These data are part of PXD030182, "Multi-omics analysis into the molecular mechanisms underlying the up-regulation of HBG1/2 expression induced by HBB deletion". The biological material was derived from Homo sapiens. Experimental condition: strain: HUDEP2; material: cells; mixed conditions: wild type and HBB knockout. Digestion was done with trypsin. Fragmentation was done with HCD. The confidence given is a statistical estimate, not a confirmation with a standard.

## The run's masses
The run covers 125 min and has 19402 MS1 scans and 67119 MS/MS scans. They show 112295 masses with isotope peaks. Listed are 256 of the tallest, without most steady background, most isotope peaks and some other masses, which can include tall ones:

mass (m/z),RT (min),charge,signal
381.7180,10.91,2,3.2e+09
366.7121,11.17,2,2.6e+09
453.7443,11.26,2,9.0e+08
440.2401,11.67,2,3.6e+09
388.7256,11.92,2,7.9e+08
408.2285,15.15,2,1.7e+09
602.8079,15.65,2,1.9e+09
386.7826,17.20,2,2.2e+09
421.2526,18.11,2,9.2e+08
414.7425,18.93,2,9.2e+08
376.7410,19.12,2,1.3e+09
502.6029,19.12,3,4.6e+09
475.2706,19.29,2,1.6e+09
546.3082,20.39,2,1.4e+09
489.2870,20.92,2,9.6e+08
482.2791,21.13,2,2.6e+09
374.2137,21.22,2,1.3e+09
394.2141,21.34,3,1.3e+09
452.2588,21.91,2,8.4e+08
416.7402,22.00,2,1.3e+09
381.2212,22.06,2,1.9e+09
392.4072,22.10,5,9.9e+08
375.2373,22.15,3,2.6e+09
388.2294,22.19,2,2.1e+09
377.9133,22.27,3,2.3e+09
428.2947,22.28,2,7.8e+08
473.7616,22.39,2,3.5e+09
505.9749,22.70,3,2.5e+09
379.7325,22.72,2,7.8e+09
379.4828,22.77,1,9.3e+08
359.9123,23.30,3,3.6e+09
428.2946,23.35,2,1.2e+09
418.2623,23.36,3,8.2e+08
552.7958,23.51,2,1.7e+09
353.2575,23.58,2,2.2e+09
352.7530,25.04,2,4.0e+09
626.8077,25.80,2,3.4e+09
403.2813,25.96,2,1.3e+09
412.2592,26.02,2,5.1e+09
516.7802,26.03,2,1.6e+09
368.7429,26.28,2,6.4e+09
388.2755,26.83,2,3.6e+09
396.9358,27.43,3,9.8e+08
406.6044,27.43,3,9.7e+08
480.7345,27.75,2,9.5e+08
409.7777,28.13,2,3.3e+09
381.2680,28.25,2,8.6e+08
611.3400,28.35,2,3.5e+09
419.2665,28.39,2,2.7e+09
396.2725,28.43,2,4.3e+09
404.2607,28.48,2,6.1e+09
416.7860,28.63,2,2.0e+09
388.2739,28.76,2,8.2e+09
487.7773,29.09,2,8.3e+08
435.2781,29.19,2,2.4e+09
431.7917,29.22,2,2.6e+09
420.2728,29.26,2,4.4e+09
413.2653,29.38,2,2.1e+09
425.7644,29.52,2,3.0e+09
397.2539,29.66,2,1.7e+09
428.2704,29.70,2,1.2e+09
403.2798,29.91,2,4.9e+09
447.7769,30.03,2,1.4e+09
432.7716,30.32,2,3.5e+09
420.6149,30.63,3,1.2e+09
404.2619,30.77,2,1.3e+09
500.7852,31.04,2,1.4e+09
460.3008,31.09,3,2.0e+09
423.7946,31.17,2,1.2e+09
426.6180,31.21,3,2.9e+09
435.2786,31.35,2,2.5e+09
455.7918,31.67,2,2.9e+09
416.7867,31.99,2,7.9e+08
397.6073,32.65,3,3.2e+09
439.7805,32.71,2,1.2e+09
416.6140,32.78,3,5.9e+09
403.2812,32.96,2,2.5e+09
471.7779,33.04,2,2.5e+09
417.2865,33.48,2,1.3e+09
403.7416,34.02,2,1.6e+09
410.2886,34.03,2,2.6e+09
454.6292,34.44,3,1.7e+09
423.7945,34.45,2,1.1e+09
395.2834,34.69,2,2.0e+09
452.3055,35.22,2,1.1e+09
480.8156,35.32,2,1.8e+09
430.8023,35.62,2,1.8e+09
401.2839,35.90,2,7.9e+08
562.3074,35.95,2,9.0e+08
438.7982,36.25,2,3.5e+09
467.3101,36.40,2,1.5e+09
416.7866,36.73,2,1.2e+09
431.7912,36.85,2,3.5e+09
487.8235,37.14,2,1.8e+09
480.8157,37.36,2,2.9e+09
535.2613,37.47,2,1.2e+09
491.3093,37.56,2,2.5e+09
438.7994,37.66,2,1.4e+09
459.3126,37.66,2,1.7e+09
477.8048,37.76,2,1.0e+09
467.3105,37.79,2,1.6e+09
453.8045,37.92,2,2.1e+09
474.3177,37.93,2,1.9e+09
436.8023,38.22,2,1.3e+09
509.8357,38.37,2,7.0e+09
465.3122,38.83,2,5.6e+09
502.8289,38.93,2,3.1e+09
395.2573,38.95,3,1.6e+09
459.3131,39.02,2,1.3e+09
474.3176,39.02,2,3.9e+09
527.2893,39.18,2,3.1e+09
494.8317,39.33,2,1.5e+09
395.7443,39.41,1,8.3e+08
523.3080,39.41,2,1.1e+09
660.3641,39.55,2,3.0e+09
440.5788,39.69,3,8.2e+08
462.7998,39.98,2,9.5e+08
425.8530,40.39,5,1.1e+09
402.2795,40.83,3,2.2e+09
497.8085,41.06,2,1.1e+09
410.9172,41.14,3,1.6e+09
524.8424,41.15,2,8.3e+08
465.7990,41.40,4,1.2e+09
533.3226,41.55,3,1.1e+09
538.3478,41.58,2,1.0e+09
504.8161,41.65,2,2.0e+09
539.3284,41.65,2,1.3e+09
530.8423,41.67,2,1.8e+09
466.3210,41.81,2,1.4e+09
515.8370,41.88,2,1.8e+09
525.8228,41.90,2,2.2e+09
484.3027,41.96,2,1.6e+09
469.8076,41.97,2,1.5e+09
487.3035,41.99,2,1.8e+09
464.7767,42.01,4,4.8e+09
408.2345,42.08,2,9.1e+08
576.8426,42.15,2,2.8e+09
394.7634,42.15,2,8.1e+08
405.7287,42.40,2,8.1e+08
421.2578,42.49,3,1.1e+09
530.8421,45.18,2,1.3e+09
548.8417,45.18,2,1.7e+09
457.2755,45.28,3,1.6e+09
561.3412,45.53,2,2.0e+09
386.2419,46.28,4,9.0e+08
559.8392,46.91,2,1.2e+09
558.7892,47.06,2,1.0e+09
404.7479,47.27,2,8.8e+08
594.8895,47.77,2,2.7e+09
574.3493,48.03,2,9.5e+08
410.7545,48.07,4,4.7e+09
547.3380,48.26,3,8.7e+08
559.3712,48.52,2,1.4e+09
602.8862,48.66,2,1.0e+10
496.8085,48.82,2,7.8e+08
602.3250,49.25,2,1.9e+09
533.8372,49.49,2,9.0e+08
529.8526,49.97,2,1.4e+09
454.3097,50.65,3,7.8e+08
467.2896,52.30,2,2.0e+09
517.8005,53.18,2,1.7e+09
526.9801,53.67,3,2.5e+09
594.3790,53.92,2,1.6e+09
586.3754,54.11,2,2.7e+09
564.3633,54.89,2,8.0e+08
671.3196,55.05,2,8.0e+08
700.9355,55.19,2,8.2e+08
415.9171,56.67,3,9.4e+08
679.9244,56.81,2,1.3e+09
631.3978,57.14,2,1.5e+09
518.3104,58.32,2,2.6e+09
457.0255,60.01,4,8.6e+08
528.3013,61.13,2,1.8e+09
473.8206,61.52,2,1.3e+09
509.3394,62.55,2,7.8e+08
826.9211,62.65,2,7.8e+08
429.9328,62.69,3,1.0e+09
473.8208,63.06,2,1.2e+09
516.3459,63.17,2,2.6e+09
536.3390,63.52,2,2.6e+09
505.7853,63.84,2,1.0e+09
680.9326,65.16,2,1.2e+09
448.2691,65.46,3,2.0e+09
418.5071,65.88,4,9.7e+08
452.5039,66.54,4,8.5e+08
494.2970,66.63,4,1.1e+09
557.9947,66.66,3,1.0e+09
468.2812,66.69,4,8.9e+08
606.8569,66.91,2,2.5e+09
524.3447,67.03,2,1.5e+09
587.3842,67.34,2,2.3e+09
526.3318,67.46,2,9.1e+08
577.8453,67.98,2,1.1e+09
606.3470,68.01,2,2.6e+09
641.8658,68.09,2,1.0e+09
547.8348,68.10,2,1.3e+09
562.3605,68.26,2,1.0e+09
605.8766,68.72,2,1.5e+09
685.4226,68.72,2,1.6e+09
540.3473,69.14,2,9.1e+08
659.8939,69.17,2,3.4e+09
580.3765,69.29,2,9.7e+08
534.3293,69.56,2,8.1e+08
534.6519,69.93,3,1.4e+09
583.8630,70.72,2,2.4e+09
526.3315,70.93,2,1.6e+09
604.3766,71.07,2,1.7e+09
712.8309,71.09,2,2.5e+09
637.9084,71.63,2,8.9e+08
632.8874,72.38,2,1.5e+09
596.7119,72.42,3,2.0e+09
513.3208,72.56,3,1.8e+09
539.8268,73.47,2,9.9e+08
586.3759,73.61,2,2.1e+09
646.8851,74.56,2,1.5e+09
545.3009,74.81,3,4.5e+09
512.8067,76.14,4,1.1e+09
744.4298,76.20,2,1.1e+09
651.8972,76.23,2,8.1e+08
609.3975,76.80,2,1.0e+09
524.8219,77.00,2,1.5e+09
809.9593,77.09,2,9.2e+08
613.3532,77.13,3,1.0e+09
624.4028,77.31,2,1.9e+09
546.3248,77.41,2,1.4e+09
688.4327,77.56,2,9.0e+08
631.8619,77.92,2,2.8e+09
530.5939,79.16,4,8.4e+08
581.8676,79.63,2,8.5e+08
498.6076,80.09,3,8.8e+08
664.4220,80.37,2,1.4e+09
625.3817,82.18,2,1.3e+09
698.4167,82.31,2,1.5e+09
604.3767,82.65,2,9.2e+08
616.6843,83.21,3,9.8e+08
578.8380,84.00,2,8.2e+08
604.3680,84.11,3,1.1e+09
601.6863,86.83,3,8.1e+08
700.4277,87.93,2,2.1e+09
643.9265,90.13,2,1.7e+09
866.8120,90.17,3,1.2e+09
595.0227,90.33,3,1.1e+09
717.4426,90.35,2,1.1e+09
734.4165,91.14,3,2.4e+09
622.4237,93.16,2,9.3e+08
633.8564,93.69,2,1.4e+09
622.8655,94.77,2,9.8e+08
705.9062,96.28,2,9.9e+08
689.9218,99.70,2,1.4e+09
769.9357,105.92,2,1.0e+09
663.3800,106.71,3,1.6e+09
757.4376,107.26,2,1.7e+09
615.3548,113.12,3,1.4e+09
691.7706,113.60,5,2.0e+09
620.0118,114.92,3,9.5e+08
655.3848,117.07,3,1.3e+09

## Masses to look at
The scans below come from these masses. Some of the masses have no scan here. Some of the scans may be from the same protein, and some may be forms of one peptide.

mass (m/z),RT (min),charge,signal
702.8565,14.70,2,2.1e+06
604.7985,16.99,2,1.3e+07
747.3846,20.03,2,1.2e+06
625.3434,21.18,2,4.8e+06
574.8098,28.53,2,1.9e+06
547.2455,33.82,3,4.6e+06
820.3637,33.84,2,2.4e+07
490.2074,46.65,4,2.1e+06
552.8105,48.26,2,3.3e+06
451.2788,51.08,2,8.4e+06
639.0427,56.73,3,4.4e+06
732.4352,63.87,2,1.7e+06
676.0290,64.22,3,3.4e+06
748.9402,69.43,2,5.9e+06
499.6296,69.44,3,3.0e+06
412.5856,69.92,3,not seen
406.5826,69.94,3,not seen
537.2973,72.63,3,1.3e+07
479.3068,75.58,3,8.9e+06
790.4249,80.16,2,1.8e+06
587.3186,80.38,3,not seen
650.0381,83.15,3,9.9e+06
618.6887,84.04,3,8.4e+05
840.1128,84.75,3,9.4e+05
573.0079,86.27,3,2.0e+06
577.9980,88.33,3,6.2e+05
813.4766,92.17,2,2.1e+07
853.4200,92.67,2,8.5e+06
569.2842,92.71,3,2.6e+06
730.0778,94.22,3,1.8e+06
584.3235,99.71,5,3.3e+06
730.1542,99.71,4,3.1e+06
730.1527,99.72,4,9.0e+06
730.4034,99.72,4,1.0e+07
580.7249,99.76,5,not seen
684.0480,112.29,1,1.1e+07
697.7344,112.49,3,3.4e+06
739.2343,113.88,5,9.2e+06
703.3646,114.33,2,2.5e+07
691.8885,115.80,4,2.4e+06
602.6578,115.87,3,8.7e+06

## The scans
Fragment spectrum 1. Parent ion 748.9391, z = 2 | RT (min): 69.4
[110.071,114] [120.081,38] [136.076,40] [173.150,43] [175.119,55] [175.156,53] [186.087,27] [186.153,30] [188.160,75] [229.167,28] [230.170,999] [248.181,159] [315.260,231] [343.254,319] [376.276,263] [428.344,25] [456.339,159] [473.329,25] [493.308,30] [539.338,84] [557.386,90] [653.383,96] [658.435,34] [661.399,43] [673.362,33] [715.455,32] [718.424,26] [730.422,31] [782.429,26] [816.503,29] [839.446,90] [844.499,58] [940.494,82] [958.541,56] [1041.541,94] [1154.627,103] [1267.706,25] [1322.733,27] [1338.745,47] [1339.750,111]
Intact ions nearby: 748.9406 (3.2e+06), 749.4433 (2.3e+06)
Peak annotations: 376.276: y1 +K(+229.16), 539.338: y2 +Y, 653.383: y3 +N, 782.429: y4 +E, 839.446: y5 +G, 940.494: y6 +T, 1041.541: y7 +T, 1154.627: y8 +L, 343.254: b1 +(+229.16)-I, 456.339: b2 +L, 557.386: b3 +T, 658.435: b4 +T, 715.455: b5 +G, 844.499: b6 +E, 958.541: b7 +N, 315.260: a1, 428.344: a2, 816.503: a6, 136.076: Imm-Y, 230.170: whole tag
Leading candidate: (+229.16)-ILTTGENYK(+229.16), probability 99%

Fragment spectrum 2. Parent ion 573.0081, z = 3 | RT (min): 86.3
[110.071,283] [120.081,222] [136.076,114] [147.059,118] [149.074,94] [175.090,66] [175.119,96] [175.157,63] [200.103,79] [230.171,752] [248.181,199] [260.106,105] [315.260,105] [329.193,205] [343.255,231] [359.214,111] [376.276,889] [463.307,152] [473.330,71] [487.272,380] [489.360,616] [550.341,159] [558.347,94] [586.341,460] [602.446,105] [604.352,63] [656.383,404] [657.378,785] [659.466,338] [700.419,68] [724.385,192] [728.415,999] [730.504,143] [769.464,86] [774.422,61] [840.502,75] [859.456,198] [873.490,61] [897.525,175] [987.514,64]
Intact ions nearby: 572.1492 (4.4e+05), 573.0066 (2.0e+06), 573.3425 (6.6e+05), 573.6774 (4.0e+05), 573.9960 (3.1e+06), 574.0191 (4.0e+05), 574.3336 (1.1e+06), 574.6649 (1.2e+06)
Peak annotations: 376.276: y1 +K(+229.16), 489.360: y2 +L, 602.446: y3 +L, 659.466: y4 +G, 730.504: y5 +A, 359.214: b1 +(+229.16)-E, 487.272: b2 +Q, 586.341: b3 +V, 657.378: b4 +A, 728.415: b5 +A, 859.456: b6 +M, 987.514: b7 +Q, 558.347: a3, 700.419: a5, 200.103: int. QA, 260.106: int. MQ, 230.171: whole tag
Leading candidate: (+229.16)-EQVAAMQAGLLK(+229.16), probability 99%

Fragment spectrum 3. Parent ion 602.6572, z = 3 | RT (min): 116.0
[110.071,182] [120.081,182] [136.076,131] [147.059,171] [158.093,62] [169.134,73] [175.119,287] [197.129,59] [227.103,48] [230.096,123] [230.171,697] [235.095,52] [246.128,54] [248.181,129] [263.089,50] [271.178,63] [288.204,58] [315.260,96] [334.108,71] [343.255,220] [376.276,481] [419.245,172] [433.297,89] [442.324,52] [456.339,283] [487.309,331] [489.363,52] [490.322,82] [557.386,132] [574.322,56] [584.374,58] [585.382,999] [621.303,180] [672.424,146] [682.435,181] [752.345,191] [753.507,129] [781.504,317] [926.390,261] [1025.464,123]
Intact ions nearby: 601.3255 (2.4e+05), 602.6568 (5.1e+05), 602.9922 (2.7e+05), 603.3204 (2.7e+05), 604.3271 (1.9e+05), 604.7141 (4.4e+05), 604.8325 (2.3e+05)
Peak annotations: 175.119: y1 +R, 288.204: y2 +L, 419.245: y3 +M, 621.303: y5 +SD, 752.345: y6 +M, 926.390: y7 +C[+71.0371], 1025.464: y8 +V, 343.255: b1 +[+229.1629]-L, 456.339: b2 +L, 585.382: b3 +E, 682.435: b4 +P, 781.504: b5 +V, 158.093: y1-NH3, 271.178: y2-NH3, 315.260: a1, 557.386: a3, 753.507: a5, 169.134: int. PV-CO, 197.129: int. PV, 227.103: int. EP, 334.108: int. MSD, 230.171: whole tag
Leading candidate: [+229.1629]-LLEPVVC[+71.0371]MSDMLR, probability 90%

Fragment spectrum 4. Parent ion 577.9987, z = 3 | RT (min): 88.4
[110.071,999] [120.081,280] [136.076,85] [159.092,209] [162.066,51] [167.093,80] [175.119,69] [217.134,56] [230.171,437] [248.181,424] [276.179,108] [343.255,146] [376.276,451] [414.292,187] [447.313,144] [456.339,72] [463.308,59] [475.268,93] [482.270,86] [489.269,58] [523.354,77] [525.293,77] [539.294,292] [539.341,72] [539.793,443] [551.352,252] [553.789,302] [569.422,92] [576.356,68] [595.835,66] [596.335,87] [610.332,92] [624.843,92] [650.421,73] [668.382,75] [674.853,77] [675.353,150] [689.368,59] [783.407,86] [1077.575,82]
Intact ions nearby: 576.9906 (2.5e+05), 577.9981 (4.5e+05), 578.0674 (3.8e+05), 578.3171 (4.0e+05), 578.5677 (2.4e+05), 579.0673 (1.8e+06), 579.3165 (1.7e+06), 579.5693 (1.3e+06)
Peak annotations: 376.276: y1 +K(+229.16), 539.341: y2 +Y, 668.382: y3 +E, 783.407: y4 +D, 343.255: b1 +(+229.16)-L, 414.292: b2 +A, 551.352: b3 +H, 276.179: b3++, 650.421: b4 +V, 523.354: a3, 110.071: Imm-H, 136.076: Imm-Y, 159.092: Imm-W, 230.171: whole tag
Leading candidate: (+229.16)-LAHVWLDEYK(+229.16), probability 99%

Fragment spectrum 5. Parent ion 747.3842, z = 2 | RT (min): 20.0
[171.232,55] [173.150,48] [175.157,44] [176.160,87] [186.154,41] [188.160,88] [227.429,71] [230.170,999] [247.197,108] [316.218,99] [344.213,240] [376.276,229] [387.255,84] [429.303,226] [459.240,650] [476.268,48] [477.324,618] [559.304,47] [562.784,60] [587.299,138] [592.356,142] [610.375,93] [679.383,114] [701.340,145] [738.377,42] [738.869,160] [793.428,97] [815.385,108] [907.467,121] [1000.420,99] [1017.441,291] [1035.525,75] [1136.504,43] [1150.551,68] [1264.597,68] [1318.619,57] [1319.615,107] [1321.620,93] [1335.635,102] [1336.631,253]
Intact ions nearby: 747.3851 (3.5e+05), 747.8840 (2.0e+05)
Peak annotations: 376.276: y1 +K(+229.16), 477.324: y2 +T, 592.356: y3 +D, 679.383: y4 +S, 793.428: y5 +N, 907.467: y6 +N, 1035.525: y7 +Q, 1150.551: y8 +D, 344.213: b1 +(+229.16)-N, 459.240: b2 +D, 587.299: b3 +Q, 701.340: b4 +N, 815.385: b5 +N, 1017.441: b7 +SD, 1000.420: b7-NH3, 316.218: a1, 559.304: a3, 738.377: p-H2O++, 738.869: p-NH3++, 230.170: whole tag
Leading candidate: (+229.16)-NDQNNSDTK(+229.16), probability 99%

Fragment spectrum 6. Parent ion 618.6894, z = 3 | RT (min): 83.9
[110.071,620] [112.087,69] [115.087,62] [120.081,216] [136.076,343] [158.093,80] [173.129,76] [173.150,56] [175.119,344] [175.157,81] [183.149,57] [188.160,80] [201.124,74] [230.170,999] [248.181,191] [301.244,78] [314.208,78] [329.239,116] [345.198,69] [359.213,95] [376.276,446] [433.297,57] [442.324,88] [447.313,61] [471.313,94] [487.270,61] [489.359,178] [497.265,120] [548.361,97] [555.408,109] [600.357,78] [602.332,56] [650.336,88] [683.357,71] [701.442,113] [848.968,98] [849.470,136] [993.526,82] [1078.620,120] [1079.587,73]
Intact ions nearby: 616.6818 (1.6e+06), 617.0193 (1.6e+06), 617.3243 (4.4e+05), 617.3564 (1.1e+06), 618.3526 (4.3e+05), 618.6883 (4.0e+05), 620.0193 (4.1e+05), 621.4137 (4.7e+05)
Peak annotations: 376.276: y1 +K(+229.16), 489.359: y2 +L, 701.442: y4 +PD, 359.213: b1 +(+229.16)-E, 487.270: b2 +Q, 650.336: b3 +Y, 683.357: b9++, 112.087: Imm-R-NH3, 120.081: Imm-F, 136.076: Imm-Y, 230.170: whole tag
Leading candidate: (+229.16)-EQYFSLRPDLK(+229.16), probability 99%

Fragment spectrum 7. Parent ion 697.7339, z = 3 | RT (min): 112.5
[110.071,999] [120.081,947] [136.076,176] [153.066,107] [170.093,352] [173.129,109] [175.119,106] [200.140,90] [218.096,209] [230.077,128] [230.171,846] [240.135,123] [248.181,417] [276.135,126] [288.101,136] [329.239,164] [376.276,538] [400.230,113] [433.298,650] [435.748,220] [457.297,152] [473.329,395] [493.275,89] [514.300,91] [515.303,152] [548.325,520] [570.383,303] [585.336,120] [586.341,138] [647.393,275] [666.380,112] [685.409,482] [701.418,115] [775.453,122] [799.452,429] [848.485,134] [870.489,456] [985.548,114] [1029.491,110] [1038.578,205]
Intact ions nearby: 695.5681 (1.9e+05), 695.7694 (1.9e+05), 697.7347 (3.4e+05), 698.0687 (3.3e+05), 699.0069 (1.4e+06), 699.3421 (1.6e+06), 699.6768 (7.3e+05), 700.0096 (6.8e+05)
Peak annotations: 376.276: y1 +K(+229.16), 433.298: y2 +G, 548.325: y3 +D, 647.393: y4 +V, 775.453: y5 +Q, 329.239: b1 +(+229.16)-V, 457.297: b3 +AG, 570.383: b4 +L, 685.409: b5 +D, 799.452: b6 +N, 870.489: b7 +A, 1038.578: b9-H2O, 230.077: int. DN, 276.135: int. FQ, 120.081: Imm-F, 230.171: whole tag
Leading candidate: (+229.16)-VAGLDNAVSLFQVDGK(+229.16), probability 99%

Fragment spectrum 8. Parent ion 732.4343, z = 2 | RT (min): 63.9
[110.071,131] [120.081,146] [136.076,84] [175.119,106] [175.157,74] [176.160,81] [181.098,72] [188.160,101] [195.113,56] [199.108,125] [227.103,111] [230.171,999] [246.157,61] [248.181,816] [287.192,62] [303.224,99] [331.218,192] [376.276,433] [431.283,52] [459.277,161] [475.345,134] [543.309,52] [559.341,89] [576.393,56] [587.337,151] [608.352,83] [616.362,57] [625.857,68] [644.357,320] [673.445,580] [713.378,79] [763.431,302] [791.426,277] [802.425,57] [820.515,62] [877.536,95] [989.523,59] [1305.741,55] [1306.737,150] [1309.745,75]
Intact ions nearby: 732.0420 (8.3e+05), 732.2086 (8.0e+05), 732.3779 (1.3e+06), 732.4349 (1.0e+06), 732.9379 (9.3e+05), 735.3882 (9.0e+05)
Peak annotations: 376.276: y1 +K(+229.16), 475.345: y2 +V, 576.393: y3 +T, 673.445: y4 +P, 820.515: y5 +F, 877.536: y6 +G, 331.218: b1 +(+229.16)-T, 459.277: b2 +Q, 587.337: b3 +Q, 644.357: b4 +G, 791.426: b5 +F, 989.523: b7 +PT, 303.224: a1, 431.283: a2, 559.341: a3, 616.362: a4, 763.431: a5, 181.098: int. PT-H2O, 199.108: int. PT, 120.081: Imm-F, 230.171: whole tag
Leading candidate: (+229.16)-TQQGFPTVK(+229.16), probability 99%

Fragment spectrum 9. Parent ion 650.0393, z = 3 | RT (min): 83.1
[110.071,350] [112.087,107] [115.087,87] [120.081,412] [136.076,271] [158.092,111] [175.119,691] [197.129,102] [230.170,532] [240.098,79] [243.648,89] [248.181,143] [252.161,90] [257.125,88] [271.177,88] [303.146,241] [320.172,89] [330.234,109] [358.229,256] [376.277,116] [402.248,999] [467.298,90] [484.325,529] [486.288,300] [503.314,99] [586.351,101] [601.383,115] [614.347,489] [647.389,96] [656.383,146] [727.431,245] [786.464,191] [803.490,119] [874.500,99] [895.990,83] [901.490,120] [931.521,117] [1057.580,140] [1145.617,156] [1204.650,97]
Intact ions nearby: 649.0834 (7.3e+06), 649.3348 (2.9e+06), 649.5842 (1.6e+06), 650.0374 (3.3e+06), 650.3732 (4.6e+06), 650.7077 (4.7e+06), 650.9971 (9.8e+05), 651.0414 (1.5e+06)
Peak annotations: 175.119: y1 +R, 484.325: y4 +PVL, 803.490: y6 +YR, 402.248: y6++, 358.229: b1 +(+229.16)-Q, 486.288: b2 +Q, 614.347: b3 +Q, 727.431: b4 +L, 874.500: b5 +F, 931.521: b6 +G, 1145.617: b8 +VD, 158.092: y1-NH3, 271.177: y2-NH3, 467.298: y4-NH3, 786.464: y6-NH3, 901.490: y7-NH3, 1057.580: y9-NH3, 1204.650: y10-NH3, 330.234: a1, 586.351: a3, 197.129: int. PV, 257.125: int. QQ, 320.172: int. YR, 112.087: Imm-R-NH3, 120.081: Imm-F, 136.076: Imm-Y, 230.170: whole tag
Leading candidate: (+229.16)-QQQLFGVDYRPVLR, probability 99%

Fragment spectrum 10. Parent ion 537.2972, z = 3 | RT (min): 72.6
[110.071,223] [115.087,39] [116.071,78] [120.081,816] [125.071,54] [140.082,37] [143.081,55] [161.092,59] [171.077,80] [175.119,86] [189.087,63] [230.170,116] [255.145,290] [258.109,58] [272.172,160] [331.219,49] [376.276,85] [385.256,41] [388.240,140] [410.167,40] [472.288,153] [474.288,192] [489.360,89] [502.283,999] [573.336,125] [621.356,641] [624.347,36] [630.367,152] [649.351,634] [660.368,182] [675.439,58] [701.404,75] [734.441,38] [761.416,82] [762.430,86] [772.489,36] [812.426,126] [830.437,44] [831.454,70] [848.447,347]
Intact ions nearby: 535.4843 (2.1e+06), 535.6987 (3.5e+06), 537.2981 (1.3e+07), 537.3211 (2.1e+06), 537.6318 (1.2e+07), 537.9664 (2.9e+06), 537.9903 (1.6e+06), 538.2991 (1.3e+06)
Peak annotations: 175.119: y1 +R, 272.172: y2 +P, 385.256: y3 +L, 472.288: y4 +S, 573.336: y5 +T, 660.368: y6 +S, 761.416: y7 +T, 848.447: y8 +S, 331.219: b1 +(+229.16)-T, 388.240: b2 +G, 502.283: b3 +N, 649.351: b4 +F, 762.430: b5 +I, 255.145: y2-NH3, 830.437: y8-H2O, 831.454: b6-H2O, 474.288: a3, 621.356: a4, 734.441: a5, 161.092: int. ST-CO, 171.077: int. ST-H2O, 189.087: int. ST, 120.081: Imm-F, 230.170: whole tag
Leading candidate: (+229.16)-TGNFISTSTSLPR, probability 99%

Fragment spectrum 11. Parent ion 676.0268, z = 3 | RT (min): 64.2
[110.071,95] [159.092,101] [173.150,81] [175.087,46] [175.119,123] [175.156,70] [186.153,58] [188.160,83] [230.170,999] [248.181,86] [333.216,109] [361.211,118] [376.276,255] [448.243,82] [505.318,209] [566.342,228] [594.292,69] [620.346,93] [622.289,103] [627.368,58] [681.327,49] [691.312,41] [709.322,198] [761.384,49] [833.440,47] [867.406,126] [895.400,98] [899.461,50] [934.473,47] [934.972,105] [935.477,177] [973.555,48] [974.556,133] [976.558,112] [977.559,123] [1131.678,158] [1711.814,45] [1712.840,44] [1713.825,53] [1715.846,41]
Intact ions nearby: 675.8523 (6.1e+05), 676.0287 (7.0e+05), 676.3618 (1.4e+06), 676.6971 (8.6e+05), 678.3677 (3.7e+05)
Peak annotations: 376.276: y1 +K[+229.1629], 505.318: y2 +E, 620.346: y3 +D, 1131.678: y6 +PGK[+229.1629], 566.342: y6++, 833.440: y10++, 361.211: b1 +[+229.1629]-M, 448.243: b2 +S, 622.289: b3 +C[+71.0371], 709.322: b4 +S, 895.400: b5 +W, 761.384: b9++, 691.312: b4-H2O, 333.216: a1, 594.292: a3, 681.327: a4, 867.406: a5, 627.368: int. PGK[+229.1629]D, 159.092: Imm-W, 230.170: whole tag
Leading candidate: [+229.1629]-MSC[+71.0371]SWPGK[+229.1629]DEK[+229.1629], probability 90%

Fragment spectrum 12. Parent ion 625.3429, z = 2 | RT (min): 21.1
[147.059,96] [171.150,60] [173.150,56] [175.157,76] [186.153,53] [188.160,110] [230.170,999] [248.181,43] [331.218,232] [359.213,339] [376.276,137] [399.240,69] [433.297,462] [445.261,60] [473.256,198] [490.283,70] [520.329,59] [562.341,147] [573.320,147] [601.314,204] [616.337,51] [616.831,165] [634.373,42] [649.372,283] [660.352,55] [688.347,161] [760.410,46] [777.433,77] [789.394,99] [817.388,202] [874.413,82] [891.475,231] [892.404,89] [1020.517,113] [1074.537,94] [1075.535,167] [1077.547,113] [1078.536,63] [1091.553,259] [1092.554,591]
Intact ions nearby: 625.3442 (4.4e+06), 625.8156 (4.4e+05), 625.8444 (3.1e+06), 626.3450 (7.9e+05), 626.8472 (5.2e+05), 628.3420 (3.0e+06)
Peak annotations: 376.276: y1 +K(+229.16), 433.297: y2 +G, 562.341: y3 +E, 649.372: y4 +S, 777.433: y5 +Q, 891.475: y6 +N, 359.213: b1 +(+229.16)-E, 473.256: b2 +N, 601.314: b3 +Q, 688.347: b4 +S, 817.388: b5 +E, 874.413: b6 +G, 760.410: y5-NH3, 331.218: a1, 445.261: a2, 573.320: a3, 660.352: a4, 789.394: a5, 616.337: p-H2O++, 616.831: p-NH3++, 230.170: whole tag
Leading candidate: (+229.16)-ENQSEGK(+229.16), probability 99%

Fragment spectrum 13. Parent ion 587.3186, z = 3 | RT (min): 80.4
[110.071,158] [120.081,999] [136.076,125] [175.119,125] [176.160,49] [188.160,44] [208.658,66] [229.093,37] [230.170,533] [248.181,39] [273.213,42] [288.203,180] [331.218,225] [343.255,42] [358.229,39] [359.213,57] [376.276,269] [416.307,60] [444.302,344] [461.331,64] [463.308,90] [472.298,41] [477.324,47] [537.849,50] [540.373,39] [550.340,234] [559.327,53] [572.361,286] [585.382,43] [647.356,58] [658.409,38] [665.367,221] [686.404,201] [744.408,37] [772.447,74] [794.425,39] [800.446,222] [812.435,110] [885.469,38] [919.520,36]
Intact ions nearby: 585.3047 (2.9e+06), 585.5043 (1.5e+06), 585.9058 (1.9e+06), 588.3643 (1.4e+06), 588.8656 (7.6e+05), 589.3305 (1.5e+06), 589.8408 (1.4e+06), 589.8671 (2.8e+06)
Peak annotations: 376.276: y1 +K(+229.16), 463.308: y2 +S, 550.340: y3 +S, 665.367: y4 +D, 812.435: y5 +F, 331.218: b1 +(+229.16)-T, 444.302: b2 +I, 572.361: b3 +Q, 686.404: b4 +N, 800.446: b5 +N, 647.356: y4-H2O, 794.425: y5-H2O, 416.307: a2, 658.409: a4, 772.447: a5, 229.093: int. NN, 120.081: Imm-F, 230.170: whole tag
Leading candidate: (+229.16)-TIQNNFFDSSK(+229.16) picked at isotope +1, probability 99%

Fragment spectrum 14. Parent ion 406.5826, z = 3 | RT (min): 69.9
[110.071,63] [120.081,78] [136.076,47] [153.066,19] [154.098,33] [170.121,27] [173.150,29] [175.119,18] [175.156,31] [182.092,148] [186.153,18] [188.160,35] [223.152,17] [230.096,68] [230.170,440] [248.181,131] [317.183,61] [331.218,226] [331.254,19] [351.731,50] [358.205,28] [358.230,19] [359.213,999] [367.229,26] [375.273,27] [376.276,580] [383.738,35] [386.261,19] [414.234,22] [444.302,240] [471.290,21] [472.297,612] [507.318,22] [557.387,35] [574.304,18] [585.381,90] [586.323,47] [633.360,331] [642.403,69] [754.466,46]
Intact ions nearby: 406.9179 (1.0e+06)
Peak annotations: 376.276: y1 +K(+229.16), 507.318: y2 +M, 633.360: y4 +GS(-18.01), 317.183: y4++, 359.213: b1 +(+229.16)-E, 472.297: b2 +L, 585.381: b3 +I, 642.403: b4 +G, 331.218: a1, 444.302: a2, 557.387: a3, 230.170: whole tag
Leading candidate: (+229.16)-ELIGS(-18.01)MK(+229.16), probability 90%

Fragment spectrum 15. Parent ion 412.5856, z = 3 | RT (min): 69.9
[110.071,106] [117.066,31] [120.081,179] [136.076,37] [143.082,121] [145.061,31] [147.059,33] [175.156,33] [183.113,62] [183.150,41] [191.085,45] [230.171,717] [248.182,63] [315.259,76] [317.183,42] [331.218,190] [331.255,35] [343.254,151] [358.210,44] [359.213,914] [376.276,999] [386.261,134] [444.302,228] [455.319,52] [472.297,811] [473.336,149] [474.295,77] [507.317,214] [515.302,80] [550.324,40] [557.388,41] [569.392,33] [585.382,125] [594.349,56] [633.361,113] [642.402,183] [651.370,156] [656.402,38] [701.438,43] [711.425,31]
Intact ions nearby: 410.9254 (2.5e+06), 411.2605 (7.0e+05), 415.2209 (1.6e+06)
Compared with scan 14, the neutral mass is about 18.01 Da heavier. Recurring here: scan 14's b1, b2, b3, b4, y1 and y2. Moved by the same mass: scan 14's y4 to 651.370.
Peak annotations: 376.276: y1 +K(+229.16), 507.317: y2 +M, 594.349: y3 +S, 651.370: y4 +G, 359.213: b1 +(+229.16)-E, 472.297: b2 +L, 585.382: b3 +I, 642.402: b4 +G, 633.361: y4-H2O, 317.183: y4-H2O++, 711.425: b5-H2O, 331.218: a1, 444.302: a2, 557.388: a3, 117.066: int. GS-CO, 145.061: int. GS, 230.171: whole tag
Leading candidate: (+229.16)-ELIGSMK(+229.16), probability 99%

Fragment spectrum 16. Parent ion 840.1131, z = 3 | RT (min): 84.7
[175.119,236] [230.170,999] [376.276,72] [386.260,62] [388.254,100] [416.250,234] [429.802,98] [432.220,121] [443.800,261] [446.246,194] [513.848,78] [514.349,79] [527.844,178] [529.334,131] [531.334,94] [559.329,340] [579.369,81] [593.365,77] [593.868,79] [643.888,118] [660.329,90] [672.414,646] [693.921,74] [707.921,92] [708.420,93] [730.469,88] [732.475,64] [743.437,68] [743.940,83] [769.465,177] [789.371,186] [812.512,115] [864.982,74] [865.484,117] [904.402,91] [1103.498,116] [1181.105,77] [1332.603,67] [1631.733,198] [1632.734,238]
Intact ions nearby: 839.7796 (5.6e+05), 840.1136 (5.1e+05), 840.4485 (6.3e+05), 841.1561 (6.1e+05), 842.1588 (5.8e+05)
Peak annotations: 175.119: y1 +R, 432.220: y3 +QE, 660.329: y5 +VE, 789.371: y6 +E, 904.402: y7 +D, 1103.498: y9 +AQ, 1332.603: y11 +TQ, 1631.733: y14 +PAM, 416.250: b1 +(+229.16)-W, 529.334: b2 +L, 443.800: b3++ +K(+229.16), 527.844: b5++ +PA, 593.365: b6++ +M, 643.888: b7++ +T, 707.921: b8++ +Q, 743.437: b9++ +A, 864.982: b11++ +QD, 388.254: a1, 230.170: whole tag, 593.868: b6++ iso1, 708.420: b8++ iso1, 743.940: b9++ iso1, 865.484: b11++ iso1, 1632.734: y14 iso1
Leading candidate: (+229.16)-WLK(+229.16)PAMTQAQDEVEQER picked at isotope +1, probability 99%

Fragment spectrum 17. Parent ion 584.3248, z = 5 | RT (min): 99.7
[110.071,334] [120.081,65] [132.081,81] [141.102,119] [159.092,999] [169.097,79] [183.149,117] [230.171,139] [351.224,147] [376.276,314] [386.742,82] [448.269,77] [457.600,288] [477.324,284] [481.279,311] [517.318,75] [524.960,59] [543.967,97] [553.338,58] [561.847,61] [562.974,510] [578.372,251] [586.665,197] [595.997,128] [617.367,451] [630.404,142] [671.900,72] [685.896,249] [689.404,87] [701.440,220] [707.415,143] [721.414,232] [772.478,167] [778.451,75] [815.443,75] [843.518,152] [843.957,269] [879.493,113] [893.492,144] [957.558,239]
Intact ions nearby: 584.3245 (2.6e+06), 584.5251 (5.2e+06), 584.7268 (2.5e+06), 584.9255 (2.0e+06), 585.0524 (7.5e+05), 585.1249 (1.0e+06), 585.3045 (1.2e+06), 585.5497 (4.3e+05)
Peak annotations: 376.276: y1 +K(+229.16), 477.324: y2 +T, 578.372: y3 +T, 707.415: y4 +E, 778.451: y5 +A, 553.338: b5++, 617.367: b6++ +Q, 685.896: b7++ +H, 457.600: b7+++, 721.414: b8++ +A, 481.279: b8+++, 524.960: b9+++ +M, 815.443: b10++ +G, 543.967: b10+++, 843.957: b11++ +G, 562.974: b11+++, 893.492: b12++ +V, 595.997: b12+++, 689.404: y4-H2O, 141.102: int. PA-CO, 169.097: int. PA, 110.071: Imm-H, 120.081: Imm-F, 159.092: Imm-W, 230.171: whole tag
Leading candidate: (+229.16)-LK(+229.16)EEFQHAMGGVPAWAETTK(+229.16), probability 99%

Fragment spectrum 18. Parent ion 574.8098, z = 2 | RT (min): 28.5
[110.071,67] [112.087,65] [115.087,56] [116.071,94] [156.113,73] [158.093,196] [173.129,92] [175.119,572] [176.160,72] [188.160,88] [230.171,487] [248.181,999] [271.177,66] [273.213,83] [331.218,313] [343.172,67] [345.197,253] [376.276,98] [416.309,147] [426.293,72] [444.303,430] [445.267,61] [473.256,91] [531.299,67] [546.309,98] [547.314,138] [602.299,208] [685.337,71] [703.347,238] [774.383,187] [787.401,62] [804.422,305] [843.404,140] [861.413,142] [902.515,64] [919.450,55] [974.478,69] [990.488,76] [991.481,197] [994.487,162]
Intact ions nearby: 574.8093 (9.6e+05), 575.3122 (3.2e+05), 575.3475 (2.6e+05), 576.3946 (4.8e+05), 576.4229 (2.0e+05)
Peak annotations: 175.119: y1 +R, 804.422: y7, 345.197: b1 +(+229.16)-D, 473.256: b2 +Q, 602.299: b3 +E, 703.347: b4 +T, 774.383: b5 +A, 861.413: b6 +S, 158.093: y1-NH3, 271.177: y2-NH3, 787.401: y7-NH3, 685.337: b4-H2O, 843.404: b6-H2O, 112.087: Imm-R-NH3, 230.171: whole tag
Leading candidate: (+229.16)-DQETASLR, probability 99%

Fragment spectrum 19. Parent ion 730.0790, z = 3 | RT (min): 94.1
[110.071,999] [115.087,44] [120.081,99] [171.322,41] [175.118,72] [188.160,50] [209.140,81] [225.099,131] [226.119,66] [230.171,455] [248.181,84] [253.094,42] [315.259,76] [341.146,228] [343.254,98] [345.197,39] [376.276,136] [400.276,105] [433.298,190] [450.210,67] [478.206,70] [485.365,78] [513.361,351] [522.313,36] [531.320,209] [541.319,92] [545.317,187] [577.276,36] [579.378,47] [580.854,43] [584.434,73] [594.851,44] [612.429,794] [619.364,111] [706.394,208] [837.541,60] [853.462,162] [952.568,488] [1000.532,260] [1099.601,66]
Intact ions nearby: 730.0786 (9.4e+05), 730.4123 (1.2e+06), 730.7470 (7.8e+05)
Peak annotations: 376.276: y1 +K(+229.16), 433.298: y2 +G, 619.364: y4 +GE, 706.394: y5 +S, 853.462: y6 +F, 1000.532: y7 +F, 1099.601: y8 +V, 343.254: b1 +(+229.16)-I, 400.276: b2 +G, 513.361: b3 +I, 612.429: b4 +V, 837.541: b6 +PQ, 952.568: b7 +D, 545.317: b8++ +H, 594.851: b9++ +V, 315.259: a1, 485.365: a3, 584.434: a4, 225.099: int. DH-CO, 226.119: int. PQ, 253.094: int. DH, 341.146: int. PQD, 478.206: int. PQDH, 577.276: int. PQDHV, 110.071: Imm-H, 120.081: Imm-F, 230.171: whole tag
Leading candidate: (+229.16)-IGIVPQDHVFFSGEGK(+229.16), probability 99%

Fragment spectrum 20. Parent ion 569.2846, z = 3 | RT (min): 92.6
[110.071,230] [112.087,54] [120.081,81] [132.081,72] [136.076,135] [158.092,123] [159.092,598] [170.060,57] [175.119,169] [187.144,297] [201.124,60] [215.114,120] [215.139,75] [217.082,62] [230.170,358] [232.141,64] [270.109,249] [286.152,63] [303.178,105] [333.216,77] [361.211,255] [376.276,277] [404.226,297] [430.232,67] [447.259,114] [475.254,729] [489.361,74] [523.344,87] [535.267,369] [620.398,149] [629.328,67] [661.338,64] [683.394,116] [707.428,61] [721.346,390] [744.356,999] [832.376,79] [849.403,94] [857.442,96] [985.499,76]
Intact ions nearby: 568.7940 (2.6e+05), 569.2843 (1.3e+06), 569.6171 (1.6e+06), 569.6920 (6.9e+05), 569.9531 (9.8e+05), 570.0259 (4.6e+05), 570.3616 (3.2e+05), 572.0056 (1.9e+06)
Peak annotations: 175.119: y1 +R, 232.141: y2 +G, 303.178: y3 +A, 404.226: y4 +T, 535.267: y5 +M, 721.346: y6 +W, 849.403: y7 +Q, 361.211: b1 +(+229.16)-M, 475.254: b2 +N, 629.328: b4 +PG, 744.356: b5 +D, 857.442: b6 +L, 985.499: b7 +Q, 158.092: y1-NH3, 215.114: y2-NH3, 286.152: y3-NH3, 832.376: y7-NH3, 333.216: a1, 447.259: a2, 270.109: int. PGD, 112.087: Imm-R-NH3, 159.092: Imm-W, 230.170: whole tag
Leading candidate: (+229.16)-MNPGDLQWMTAGR, probability 99%

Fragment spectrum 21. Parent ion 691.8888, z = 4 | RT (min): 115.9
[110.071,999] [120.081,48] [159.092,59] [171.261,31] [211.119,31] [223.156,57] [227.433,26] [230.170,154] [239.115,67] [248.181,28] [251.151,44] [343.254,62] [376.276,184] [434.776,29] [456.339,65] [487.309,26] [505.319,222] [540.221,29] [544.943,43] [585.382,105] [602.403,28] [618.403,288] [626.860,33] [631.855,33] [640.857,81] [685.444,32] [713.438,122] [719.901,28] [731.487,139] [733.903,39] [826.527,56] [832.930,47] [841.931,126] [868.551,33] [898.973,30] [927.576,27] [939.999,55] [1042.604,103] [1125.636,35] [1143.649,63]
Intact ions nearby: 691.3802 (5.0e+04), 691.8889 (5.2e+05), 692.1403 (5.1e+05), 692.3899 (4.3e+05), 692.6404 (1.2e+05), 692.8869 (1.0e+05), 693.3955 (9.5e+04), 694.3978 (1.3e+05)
Peak annotations: 376.276: y1 +K(+229.16), 505.319: y2 +E, 618.403: y3 +I, 731.487: y4 +L, 868.551: y5 +H, 434.776: y5++, 343.254: b1 +(+229.16)-L, 456.339: b2 +L, 585.382: b3 +E, 713.438: b4 +Q, 826.527: b5 +L, 927.576: b6 +T, 1042.604: b7 +D, 1143.649: b8 +T, 640.857: b9++ +H, 733.903: b10++ +W, 841.931: b12++ +TD, 487.309: y2-H2O, 1125.636: b8-H2O, 631.855: b9-H2O++, 832.930: b12-H2O++, 939.999: b14-H2O++, 685.444: a4, 211.119: int. TH-CO, 223.156: int. HL-CO, 239.115: int. TH, 251.151: int. HL, 540.221: int. DTHW, 110.071: Imm-H, 159.092: Imm-W, 230.170: whole tag
Leading candidate: (+229.16)-LLEQLTDTHWTDLTHLIEK(+229.16), probability 99%

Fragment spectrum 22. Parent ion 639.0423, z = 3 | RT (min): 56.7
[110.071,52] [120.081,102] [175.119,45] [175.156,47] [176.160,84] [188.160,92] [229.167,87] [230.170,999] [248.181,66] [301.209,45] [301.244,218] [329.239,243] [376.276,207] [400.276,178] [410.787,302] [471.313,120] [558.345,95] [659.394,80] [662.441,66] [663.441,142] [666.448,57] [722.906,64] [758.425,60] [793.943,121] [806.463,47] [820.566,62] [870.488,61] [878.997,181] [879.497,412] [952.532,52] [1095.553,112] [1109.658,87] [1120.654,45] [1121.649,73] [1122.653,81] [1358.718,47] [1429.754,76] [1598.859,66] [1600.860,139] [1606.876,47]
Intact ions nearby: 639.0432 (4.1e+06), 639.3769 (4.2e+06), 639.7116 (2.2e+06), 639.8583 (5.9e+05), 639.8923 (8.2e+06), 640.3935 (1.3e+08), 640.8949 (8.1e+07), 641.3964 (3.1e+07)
Peak annotations: 376.276: y1 +K(+229.16), 820.566: y3 +SK(+229.16), 410.787: y3++, 1109.658: y6 +SSD, 722.906: y9++ +STF, 758.425: y10++ +A, 793.943: y11++ +A, 329.239: b1 +(+229.16)-V, 400.276: b2 +A, 471.313: b3 +A, 558.345: b4 +S, 659.394: b5 +T, 806.463: b6 +F, 1095.553: b9 +SSD, 301.244: a1, 120.081: Imm-F, 230.170: whole tag
Leading candidate: (+229.16)-VAASTFSSDSK(+229.16)K(+229.16), probability 99%

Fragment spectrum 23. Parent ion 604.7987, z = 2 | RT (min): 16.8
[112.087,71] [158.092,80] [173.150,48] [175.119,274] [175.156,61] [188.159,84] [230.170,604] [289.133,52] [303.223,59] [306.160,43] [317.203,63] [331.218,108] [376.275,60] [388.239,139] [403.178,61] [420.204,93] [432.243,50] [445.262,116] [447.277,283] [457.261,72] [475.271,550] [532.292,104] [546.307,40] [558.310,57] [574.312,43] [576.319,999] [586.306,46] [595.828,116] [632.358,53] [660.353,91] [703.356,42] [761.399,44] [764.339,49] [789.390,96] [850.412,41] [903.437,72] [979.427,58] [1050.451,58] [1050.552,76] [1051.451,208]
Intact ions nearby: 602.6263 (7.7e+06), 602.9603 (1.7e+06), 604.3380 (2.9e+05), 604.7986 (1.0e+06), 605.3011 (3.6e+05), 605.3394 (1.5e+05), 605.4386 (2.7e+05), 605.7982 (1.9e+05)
Peak annotations: 175.119: y1 +R, 306.160: y2 +M, 420.204: y3 +N, 764.339: y6 +SQE, 317.203: b1 +(+229.16)-S, 445.262: b2 +Q, 532.292: b3 +S, 660.353: b4 +Q, 789.390: b5 +E, 903.437: b6 +N, 158.092: y1-NH3, 289.133: y2-NH3, 403.178: y3-NH3, 632.358: a4, 761.399: a5, 112.087: Imm-R-NH3, 230.170: whole tag
Leading candidate: (+229.16)-SQSQENMR, probability 99%

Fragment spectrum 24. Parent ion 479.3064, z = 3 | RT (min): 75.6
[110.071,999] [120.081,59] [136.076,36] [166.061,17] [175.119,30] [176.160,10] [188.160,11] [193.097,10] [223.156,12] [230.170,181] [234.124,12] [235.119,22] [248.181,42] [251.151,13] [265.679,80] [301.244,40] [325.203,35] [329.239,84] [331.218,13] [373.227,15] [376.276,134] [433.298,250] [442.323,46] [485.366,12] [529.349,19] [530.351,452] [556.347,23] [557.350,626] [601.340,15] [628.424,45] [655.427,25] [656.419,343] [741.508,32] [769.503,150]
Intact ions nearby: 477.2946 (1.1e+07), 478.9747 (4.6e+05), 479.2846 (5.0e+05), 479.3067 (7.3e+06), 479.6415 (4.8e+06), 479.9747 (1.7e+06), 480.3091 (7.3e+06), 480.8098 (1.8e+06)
Peak annotations: 376.276: y1 +K(+229.16), 433.298: y2 +G, 530.351: y3 +P, 265.679: y3++, 329.239: b1 +(+229.16)-V, 442.323: b2 +I, 557.350: b3 +D, 656.419: b4 +V, 769.503: b5 +L, 301.244: a1, 628.424: a4, 741.508: a5, 223.156: int. LH-CO, 235.119: int. HP, 251.151: int. LH, 110.071: Imm-H, 230.170: whole tag
Leading candidate: (+229.16)-VIDVLHPGK(+229.16), probability 99%

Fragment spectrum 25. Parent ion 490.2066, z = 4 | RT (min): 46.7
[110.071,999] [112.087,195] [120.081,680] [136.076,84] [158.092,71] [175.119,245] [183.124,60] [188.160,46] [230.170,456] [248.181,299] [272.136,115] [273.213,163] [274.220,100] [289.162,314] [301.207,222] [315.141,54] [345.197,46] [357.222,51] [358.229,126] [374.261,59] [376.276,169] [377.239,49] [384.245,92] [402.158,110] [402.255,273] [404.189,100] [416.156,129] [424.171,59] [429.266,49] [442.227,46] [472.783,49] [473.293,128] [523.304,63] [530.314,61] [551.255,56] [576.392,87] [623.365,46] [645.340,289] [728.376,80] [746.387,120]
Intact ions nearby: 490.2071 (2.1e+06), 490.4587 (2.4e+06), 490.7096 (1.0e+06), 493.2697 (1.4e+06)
Peak annotations: -
Leading candidate: not identified

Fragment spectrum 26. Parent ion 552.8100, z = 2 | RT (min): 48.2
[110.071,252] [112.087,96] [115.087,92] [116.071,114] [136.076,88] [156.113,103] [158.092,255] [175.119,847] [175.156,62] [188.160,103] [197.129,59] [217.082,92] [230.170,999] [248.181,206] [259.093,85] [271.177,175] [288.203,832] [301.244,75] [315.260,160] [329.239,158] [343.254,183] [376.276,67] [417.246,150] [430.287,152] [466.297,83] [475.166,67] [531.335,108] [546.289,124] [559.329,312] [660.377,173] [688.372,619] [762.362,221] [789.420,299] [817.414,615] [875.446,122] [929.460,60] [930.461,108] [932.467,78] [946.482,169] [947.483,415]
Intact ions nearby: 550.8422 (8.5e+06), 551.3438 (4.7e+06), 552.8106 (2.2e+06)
Peak annotations: 175.119: y1 +R, 288.203: y2 +I, 417.246: y3 +E, 546.289: y4 +E, 762.362: y6 +SE, 343.254: b1 +(+229.16)-L, 430.287: b2 +S, 559.329: b3 +E, 688.372: b4 +E, 817.414: b5 +E, 158.092: y1-NH3, 271.177: y2-NH3, 315.260: a1, 531.335: a3, 660.377: a4, 789.420: a5, 217.082: int. SE, 259.093: int. EE, 475.166: int. SEEE, 112.087: Imm-R-NH3, 230.170: whole tag
Leading candidate: (+229.16)-LSEEEIR, probability 99%

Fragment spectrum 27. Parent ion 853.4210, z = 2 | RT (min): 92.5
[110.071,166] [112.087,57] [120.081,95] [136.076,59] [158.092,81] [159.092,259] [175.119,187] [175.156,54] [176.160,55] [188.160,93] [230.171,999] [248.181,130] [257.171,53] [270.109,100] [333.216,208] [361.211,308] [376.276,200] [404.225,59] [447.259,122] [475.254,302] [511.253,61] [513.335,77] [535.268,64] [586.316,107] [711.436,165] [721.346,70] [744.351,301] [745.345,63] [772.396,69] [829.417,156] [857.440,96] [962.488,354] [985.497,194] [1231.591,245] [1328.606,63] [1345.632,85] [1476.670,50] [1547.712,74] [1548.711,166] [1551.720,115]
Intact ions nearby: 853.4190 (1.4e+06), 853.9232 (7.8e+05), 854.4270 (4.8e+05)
Same neutral mass as scan 20, at another charge and at about the same time. The peaks in common include that scan's b2, b5, b6, b7, y1, y4, y5 and y6.
Peak annotations: 175.119: y1 +R, 404.225: y4 +TAG, 535.268: y5 +M, 721.346: y6 +W, 962.488: y8 +LQ, 1231.591: y11 +PGD, 1345.632: y12 +N, 361.211: b1 +(+229.16)-M, 475.254: b2 +N, 744.351: b5 +PGD, 857.440: b6 +L, 985.497: b7 +Q, 158.092: y1-NH3, 1328.606: y12-NH3, 333.216: a1, 447.259: a2, 270.109: int. PGD, 511.253: int. PGDLQ, 112.087: Imm-R-NH3, 159.092: Imm-W, 230.171: whole tag
Leading candidate: (+229.16)-MNPGDLQWMTAGR, probability 99%

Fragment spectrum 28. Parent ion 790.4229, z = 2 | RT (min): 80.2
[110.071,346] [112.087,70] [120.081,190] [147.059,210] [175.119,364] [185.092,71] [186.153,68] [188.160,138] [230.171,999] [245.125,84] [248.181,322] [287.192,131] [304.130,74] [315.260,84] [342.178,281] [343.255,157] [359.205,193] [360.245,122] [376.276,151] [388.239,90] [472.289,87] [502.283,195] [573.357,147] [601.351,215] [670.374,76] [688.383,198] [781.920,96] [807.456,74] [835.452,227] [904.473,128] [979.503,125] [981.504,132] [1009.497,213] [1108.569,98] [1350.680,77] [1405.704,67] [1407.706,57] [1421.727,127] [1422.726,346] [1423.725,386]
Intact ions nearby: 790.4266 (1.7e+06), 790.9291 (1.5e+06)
Peak annotations: 175.119: y1 +R, 359.205: y3 +PS, 472.289: y4 +L, 979.503: y8, 287.192: b1 +[+229.1629]-G, 388.239: b2 +T, 502.283: b3 +N, 601.351: b4 +V, 688.383: b5 +S, 835.452: b6 +F, 1009.497: b7 +C[+71.0371], 1108.569: b8 +V, 245.125: y2-NH3, 342.178: y3-NH3, 670.374: b5-H2O, 360.245: a2, 573.357: a4, 807.456: a6, 981.504: a7, 781.920: p-NH3++, 185.092: int. PS, 112.087: Imm-R-NH3, 120.081: Imm-F, 230.171: whole tag
Leading candidate: [+229.1629]-GTNVSFC[+71.0371]VLPSR, probability 90%

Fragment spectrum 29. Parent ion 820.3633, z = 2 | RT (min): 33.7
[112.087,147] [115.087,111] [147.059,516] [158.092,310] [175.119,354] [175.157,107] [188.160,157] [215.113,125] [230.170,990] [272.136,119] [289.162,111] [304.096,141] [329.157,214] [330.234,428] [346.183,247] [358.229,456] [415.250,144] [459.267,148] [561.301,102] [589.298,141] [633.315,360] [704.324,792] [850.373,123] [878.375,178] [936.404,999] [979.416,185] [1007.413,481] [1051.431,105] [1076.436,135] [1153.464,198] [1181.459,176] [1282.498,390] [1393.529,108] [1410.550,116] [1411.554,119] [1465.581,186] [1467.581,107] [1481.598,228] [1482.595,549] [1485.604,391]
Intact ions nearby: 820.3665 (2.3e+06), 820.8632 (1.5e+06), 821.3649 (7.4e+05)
Peak annotations: 175.119: y1 +R, 289.162: y3 +GG, 346.183: y4 +G, 459.267: y5 +L, 633.315: y6 +C[+71.0371], 936.404: y8 +C[+71.0371]E, 1051.431: y9 +D, 1282.498: y11 +GC[+71.0371], 358.229: b1 +[+229.1629]-Q, 415.250: b2 +G, 589.298: b3 +C[+71.0371], 704.324: b4 +D, 878.375: b5 +C[+71.0371], 1007.413: b6 +E, 1181.459: b7 +C[+71.0371], 158.092: y1-NH3, 215.113: y2-NH3, 272.136: y3-NH3, 329.157: y4-NH3, 330.234: a1, 561.301: a3, 850.373: a5, 979.416: a6, 1153.464: a7, 304.096: int. C[+71.0371]E, 112.087: Imm-R-NH3, 230.170: whole tag
Leading candidate: [+229.1629]-QGC[+71.0371]DC[+71.0371]EC[+71.0371]LGGGR, probability 90%

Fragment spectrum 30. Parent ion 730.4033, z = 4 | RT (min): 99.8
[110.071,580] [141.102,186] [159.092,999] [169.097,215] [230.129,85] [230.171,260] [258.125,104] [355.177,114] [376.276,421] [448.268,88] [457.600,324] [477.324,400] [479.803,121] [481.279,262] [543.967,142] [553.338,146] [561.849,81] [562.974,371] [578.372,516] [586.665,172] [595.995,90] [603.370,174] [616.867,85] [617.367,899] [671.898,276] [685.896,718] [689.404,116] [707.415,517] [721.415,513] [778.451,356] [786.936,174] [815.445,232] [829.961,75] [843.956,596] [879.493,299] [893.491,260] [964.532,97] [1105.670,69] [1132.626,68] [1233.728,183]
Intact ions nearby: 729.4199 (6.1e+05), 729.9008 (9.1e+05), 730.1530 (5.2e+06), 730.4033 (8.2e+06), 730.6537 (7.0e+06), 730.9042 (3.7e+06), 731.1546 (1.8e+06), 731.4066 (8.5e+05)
Peak annotations: 376.276: y1 +K(+229.16), 477.324: y2 +T, 578.372: y3 +T, 707.415: y4 +E, 778.451: y5 +A, 964.532: y6 +W, 1132.626: y8 +PA, 479.803: b4++, 1105.670: b5 +F, 553.338: b5++, 1233.728: b6 +Q, 617.367: b6++, 685.896: b7++ +H, 457.600: b7+++, 721.415: b8++ +A, 481.279: b8+++, 786.936: b9++ +M, 815.445: b10++ +G, 543.967: b10+++, 843.956: b11++ +G, 562.974: b11+++, 893.491: b12++ +V, 595.995: b12+++, 689.404: y4-H2O, 141.102: int. PA-CO, 169.097: int. PA, 230.129: int. AW-CO, 258.125: int. AW, 355.177: int. PAW, 110.071: Imm-H, 159.092: Imm-W, 230.171: whole tag
Leading candidate: (+229.16)-LK(+229.16)EEFQHAMGGVPAWAETTK(+229.16) picked at isotope +1, probability 99%

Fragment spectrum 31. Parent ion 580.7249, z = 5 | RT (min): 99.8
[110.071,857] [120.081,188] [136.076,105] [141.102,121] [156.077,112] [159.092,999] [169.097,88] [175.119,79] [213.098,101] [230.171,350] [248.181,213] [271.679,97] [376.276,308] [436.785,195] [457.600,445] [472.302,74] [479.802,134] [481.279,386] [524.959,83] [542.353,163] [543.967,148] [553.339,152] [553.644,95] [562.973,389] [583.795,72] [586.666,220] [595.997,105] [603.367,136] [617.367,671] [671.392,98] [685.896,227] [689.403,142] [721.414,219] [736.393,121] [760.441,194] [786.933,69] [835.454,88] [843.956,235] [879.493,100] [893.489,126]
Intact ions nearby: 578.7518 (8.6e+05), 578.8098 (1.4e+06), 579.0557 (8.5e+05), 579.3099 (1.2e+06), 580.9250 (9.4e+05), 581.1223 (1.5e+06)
Peak annotations: 376.276: y1 +K(+229.16), 689.403: y4 +ETT(-18.01), 760.441: y5 +A, 479.802: b4++, 553.339: b5++ +F, 617.367: b6++ +Q, 685.896: b7++ +H, 457.600: b7+++, 721.414: b8++ +A, 481.279: b8+++, 786.933: b9++ +M, 524.959: b9+++, 543.967: b10+++ +G, 843.956: b11++ +G, 562.973: b11+++, 893.489: b12++ +V, 595.997: b12+++, 542.353: y3-H2O, 271.679: y3-H2O++, 671.392: y4-H2O, 141.102: int. PA-CO, 169.097: int. PA, 110.071: Imm-H, 120.081: Imm-F, 159.092: Imm-W, 230.171: whole tag
Leading candidate: (+229.16)-LK(+229.16)EEFQHAMGGVPAWAETT(-18.01)K(+229.16), probability 45% / (+229.16)-LK(+229.16)EEFQHAMGGVPAWAET(-18.01)TK(+229.16), probability 40%
The fragments leave the site open.

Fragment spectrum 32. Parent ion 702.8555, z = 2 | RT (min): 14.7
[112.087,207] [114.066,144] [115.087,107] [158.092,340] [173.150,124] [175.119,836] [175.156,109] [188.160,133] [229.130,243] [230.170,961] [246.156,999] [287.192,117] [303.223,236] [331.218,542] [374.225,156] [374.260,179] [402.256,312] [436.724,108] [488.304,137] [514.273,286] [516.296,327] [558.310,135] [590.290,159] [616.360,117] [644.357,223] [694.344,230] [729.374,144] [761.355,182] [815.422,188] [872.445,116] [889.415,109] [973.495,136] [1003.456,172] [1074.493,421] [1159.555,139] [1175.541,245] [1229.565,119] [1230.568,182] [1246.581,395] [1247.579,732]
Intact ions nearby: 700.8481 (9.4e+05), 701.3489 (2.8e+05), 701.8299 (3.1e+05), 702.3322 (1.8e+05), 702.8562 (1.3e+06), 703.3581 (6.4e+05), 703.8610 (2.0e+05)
Peak annotations: 175.119: y1 +R, 246.156: y2 +A, 590.290: y6, 761.355: y8 +GN, 889.415: y9 +Q, 1003.456: y10 +N, 1074.493: y11 +A, 331.218: b1 +(+229.16)-T, 402.256: b2 +A, 516.296: b3 +N, 644.357: b4 +Q, 815.422: b6 +GN, 872.445: b7 +G, 973.495: b8 +T, 1159.555: b10 +GE, 158.092: y1-NH3, 229.130: y2-NH3, 303.223: a1, 374.260: a2, 488.304: a3, 616.360: a4, 694.344: p-NH3++, 112.087: Imm-R-NH3, 230.170: whole tag
Leading candidate: (+229.16)-TANQGNGTGEAR, probability 99%

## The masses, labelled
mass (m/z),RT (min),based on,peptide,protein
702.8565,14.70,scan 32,(+229.16)-TANQGNGTGEAR,HECTD3
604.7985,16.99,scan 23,(+229.16)-SQSQENMR,SYNJ1
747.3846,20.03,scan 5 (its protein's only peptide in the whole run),(+229.16)-NDQNNSDTK(+229.16),ZNF451 (rests on one peptide)
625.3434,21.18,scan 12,(+229.16)-ENQSEGK(+229.16),VPS4A
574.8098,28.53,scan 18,(+229.16)-DQETASLR,RBM41
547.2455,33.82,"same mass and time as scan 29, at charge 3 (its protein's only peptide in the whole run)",[+229.1629]-QGC[+71.0371]DC[+71.0371]EC[+71.0371]LGGGR,PHPT1 (rests on one peptide)
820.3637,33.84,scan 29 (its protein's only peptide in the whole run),[+229.1629]-QGC[+71.0371]DC[+71.0371]EC[+71.0371]LGGGR,PHPT1 (rests on one peptide)
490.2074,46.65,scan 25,unknown,-
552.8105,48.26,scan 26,(+229.16)-LSEEEIR,RBM41
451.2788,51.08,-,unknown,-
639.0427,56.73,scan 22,(+229.16)-VAASTFSSDSK(+229.16)K(+229.16),UTP18
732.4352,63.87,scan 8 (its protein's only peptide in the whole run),(+229.16)-TQQGFPTVK(+229.16),NFAT5 (rests on one peptide)
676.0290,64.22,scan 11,[+229.1629]-MSC[+71.0371]SWPGK[+229.1629]DEK[+229.1629],TRIM59
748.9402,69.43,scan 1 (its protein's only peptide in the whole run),(+229.16)-ILTTGENYK(+229.16),BIRC2 (rests on one peptide)
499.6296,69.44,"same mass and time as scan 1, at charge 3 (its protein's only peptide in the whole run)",(+229.16)-ILTTGENYK(+229.16),BIRC2 (rests on one peptide)
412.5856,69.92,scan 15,(+229.16)-ELIGSMK(+229.16),UTP18
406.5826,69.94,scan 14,(+229.16)-ELIGS(-18.01)MK(+229.16),UTP18
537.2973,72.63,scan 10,(+229.16)-TGNFISTSTSLPR,UTP18
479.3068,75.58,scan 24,(+229.16)-VIDVLHPGK(+229.16),RPS24
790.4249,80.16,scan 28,[+229.1629]-GTNVSFC[+71.0371]VLPSR,SYNJ1
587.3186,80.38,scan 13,(+229.16)-TIQNNFFDSSK(+229.16) picked at isotope +1,SYNJ1
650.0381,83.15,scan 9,(+229.16)-QQQLFGVDYRPVLR,HECTD3
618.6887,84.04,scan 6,(+229.16)-EQYFSLRPDLK(+229.16),GALNT11
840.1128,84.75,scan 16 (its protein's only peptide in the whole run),(+229.16)-WLK(+229.16)PAMTQAQDEVEQER picked at isotope +1,FCHSD1 (rests on one peptide)
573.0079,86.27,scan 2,(+229.16)-EQVAAMQAGLLK(+229.16),HECTD3
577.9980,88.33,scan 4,(+229.16)-LAHVWLDEYK(+229.16),GALNT11
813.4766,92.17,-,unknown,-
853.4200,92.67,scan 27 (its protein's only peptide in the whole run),(+229.16)-MNPGDLQWMTAGR,PIR (rests on one peptide)
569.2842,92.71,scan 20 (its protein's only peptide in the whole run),(+229.16)-MNPGDLQWMTAGR,PIR (rests on one peptide)
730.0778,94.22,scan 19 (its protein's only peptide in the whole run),(+229.16)-IGIVPQDHVFFSGEGK(+229.16),B3GNT5 (rests on one peptide)
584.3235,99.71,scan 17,(+229.16)-LK(+229.16)EEFQHAMGGVPAWAETTK(+229.16),UTP18
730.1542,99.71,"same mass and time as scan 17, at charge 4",(+229.16)-LK(+229.16)EEFQHAMGGVPAWAETTK(+229.16),UTP18
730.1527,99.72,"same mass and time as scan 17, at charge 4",(+229.16)-LK(+229.16)EEFQHAMGGVPAWAETTK(+229.16),UTP18
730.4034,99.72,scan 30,(+229.16)-LK(+229.16)EEFQHAMGGVPAWAETTK(+229.16) picked at isotope +1,UTP18
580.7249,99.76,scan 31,(+229.16)-LK(+229.16)EEFQHAMGGVPAWAETT(-18.01)K(+229.16) (site uncertain),UTP18
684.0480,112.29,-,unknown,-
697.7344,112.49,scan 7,(+229.16)-VAGLDNAVSLFQVDGK(+229.16),UTP18
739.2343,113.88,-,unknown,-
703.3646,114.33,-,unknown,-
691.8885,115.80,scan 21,(+229.16)-LLEQLTDTHWTDLTHLIEK(+229.16),TRIM59 (or a close relative)
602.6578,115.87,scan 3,[+229.1629]-LLEPVVC[+71.0371]MSDMLR,VPS4A

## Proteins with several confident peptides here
- Scans 2, 9 and 32: 3 peptides of E3 ubiquitin-protein ligase HECTD3 (HECTD3, Q5T447). These scans cover residues 164-177, 572-583 and 713-724 of its 861 residues.
- Scans 3 and 12: 2 peptides of Vacuolar protein sorting-associated protein 4A (VPS4A, Q9UN37). These scans cover residues 87-93 and 397-409 of its 437 residues.
- Scans 4 and 6: 2 peptides of Polypeptide N-acetylgalactosaminyltransferase 11 (GALNT11, Q8NCW6). These scans cover residues 402-422 of its 608 residues.
- Scans 7, 10, 14, 15, 17, 22, 30 and 31: 5 peptides of U3 small nucleolar RNA-associated protein 18 homolog (UTP18, Q9Y5J1). These scans cover residues 182-201, 221-233, 268-283, 374-380 and 385-396 of its 556 residues.
- Scans 11 and 21: 2 peptides of Tripartite motif-containing protein 59 (TRIM59, Q8IWR1). These scans cover residues 148-166 and 312-322 of its 403 residues. 1 of the peptides could also come from a close relative.
- Scans 13, 23 and 28: 3 peptides of Synaptojanin-1 (SYNJ1, O43426). These scans cover residues 462-472, 1383-1390 and 1525-1536 of its 1573 residues.
- Scans 18 and 26: 2 peptides of RNA-binding protein 41 (RBM41, Q96IZ5). These scans cover residues 79-86 and 288-294 of its 413 residues.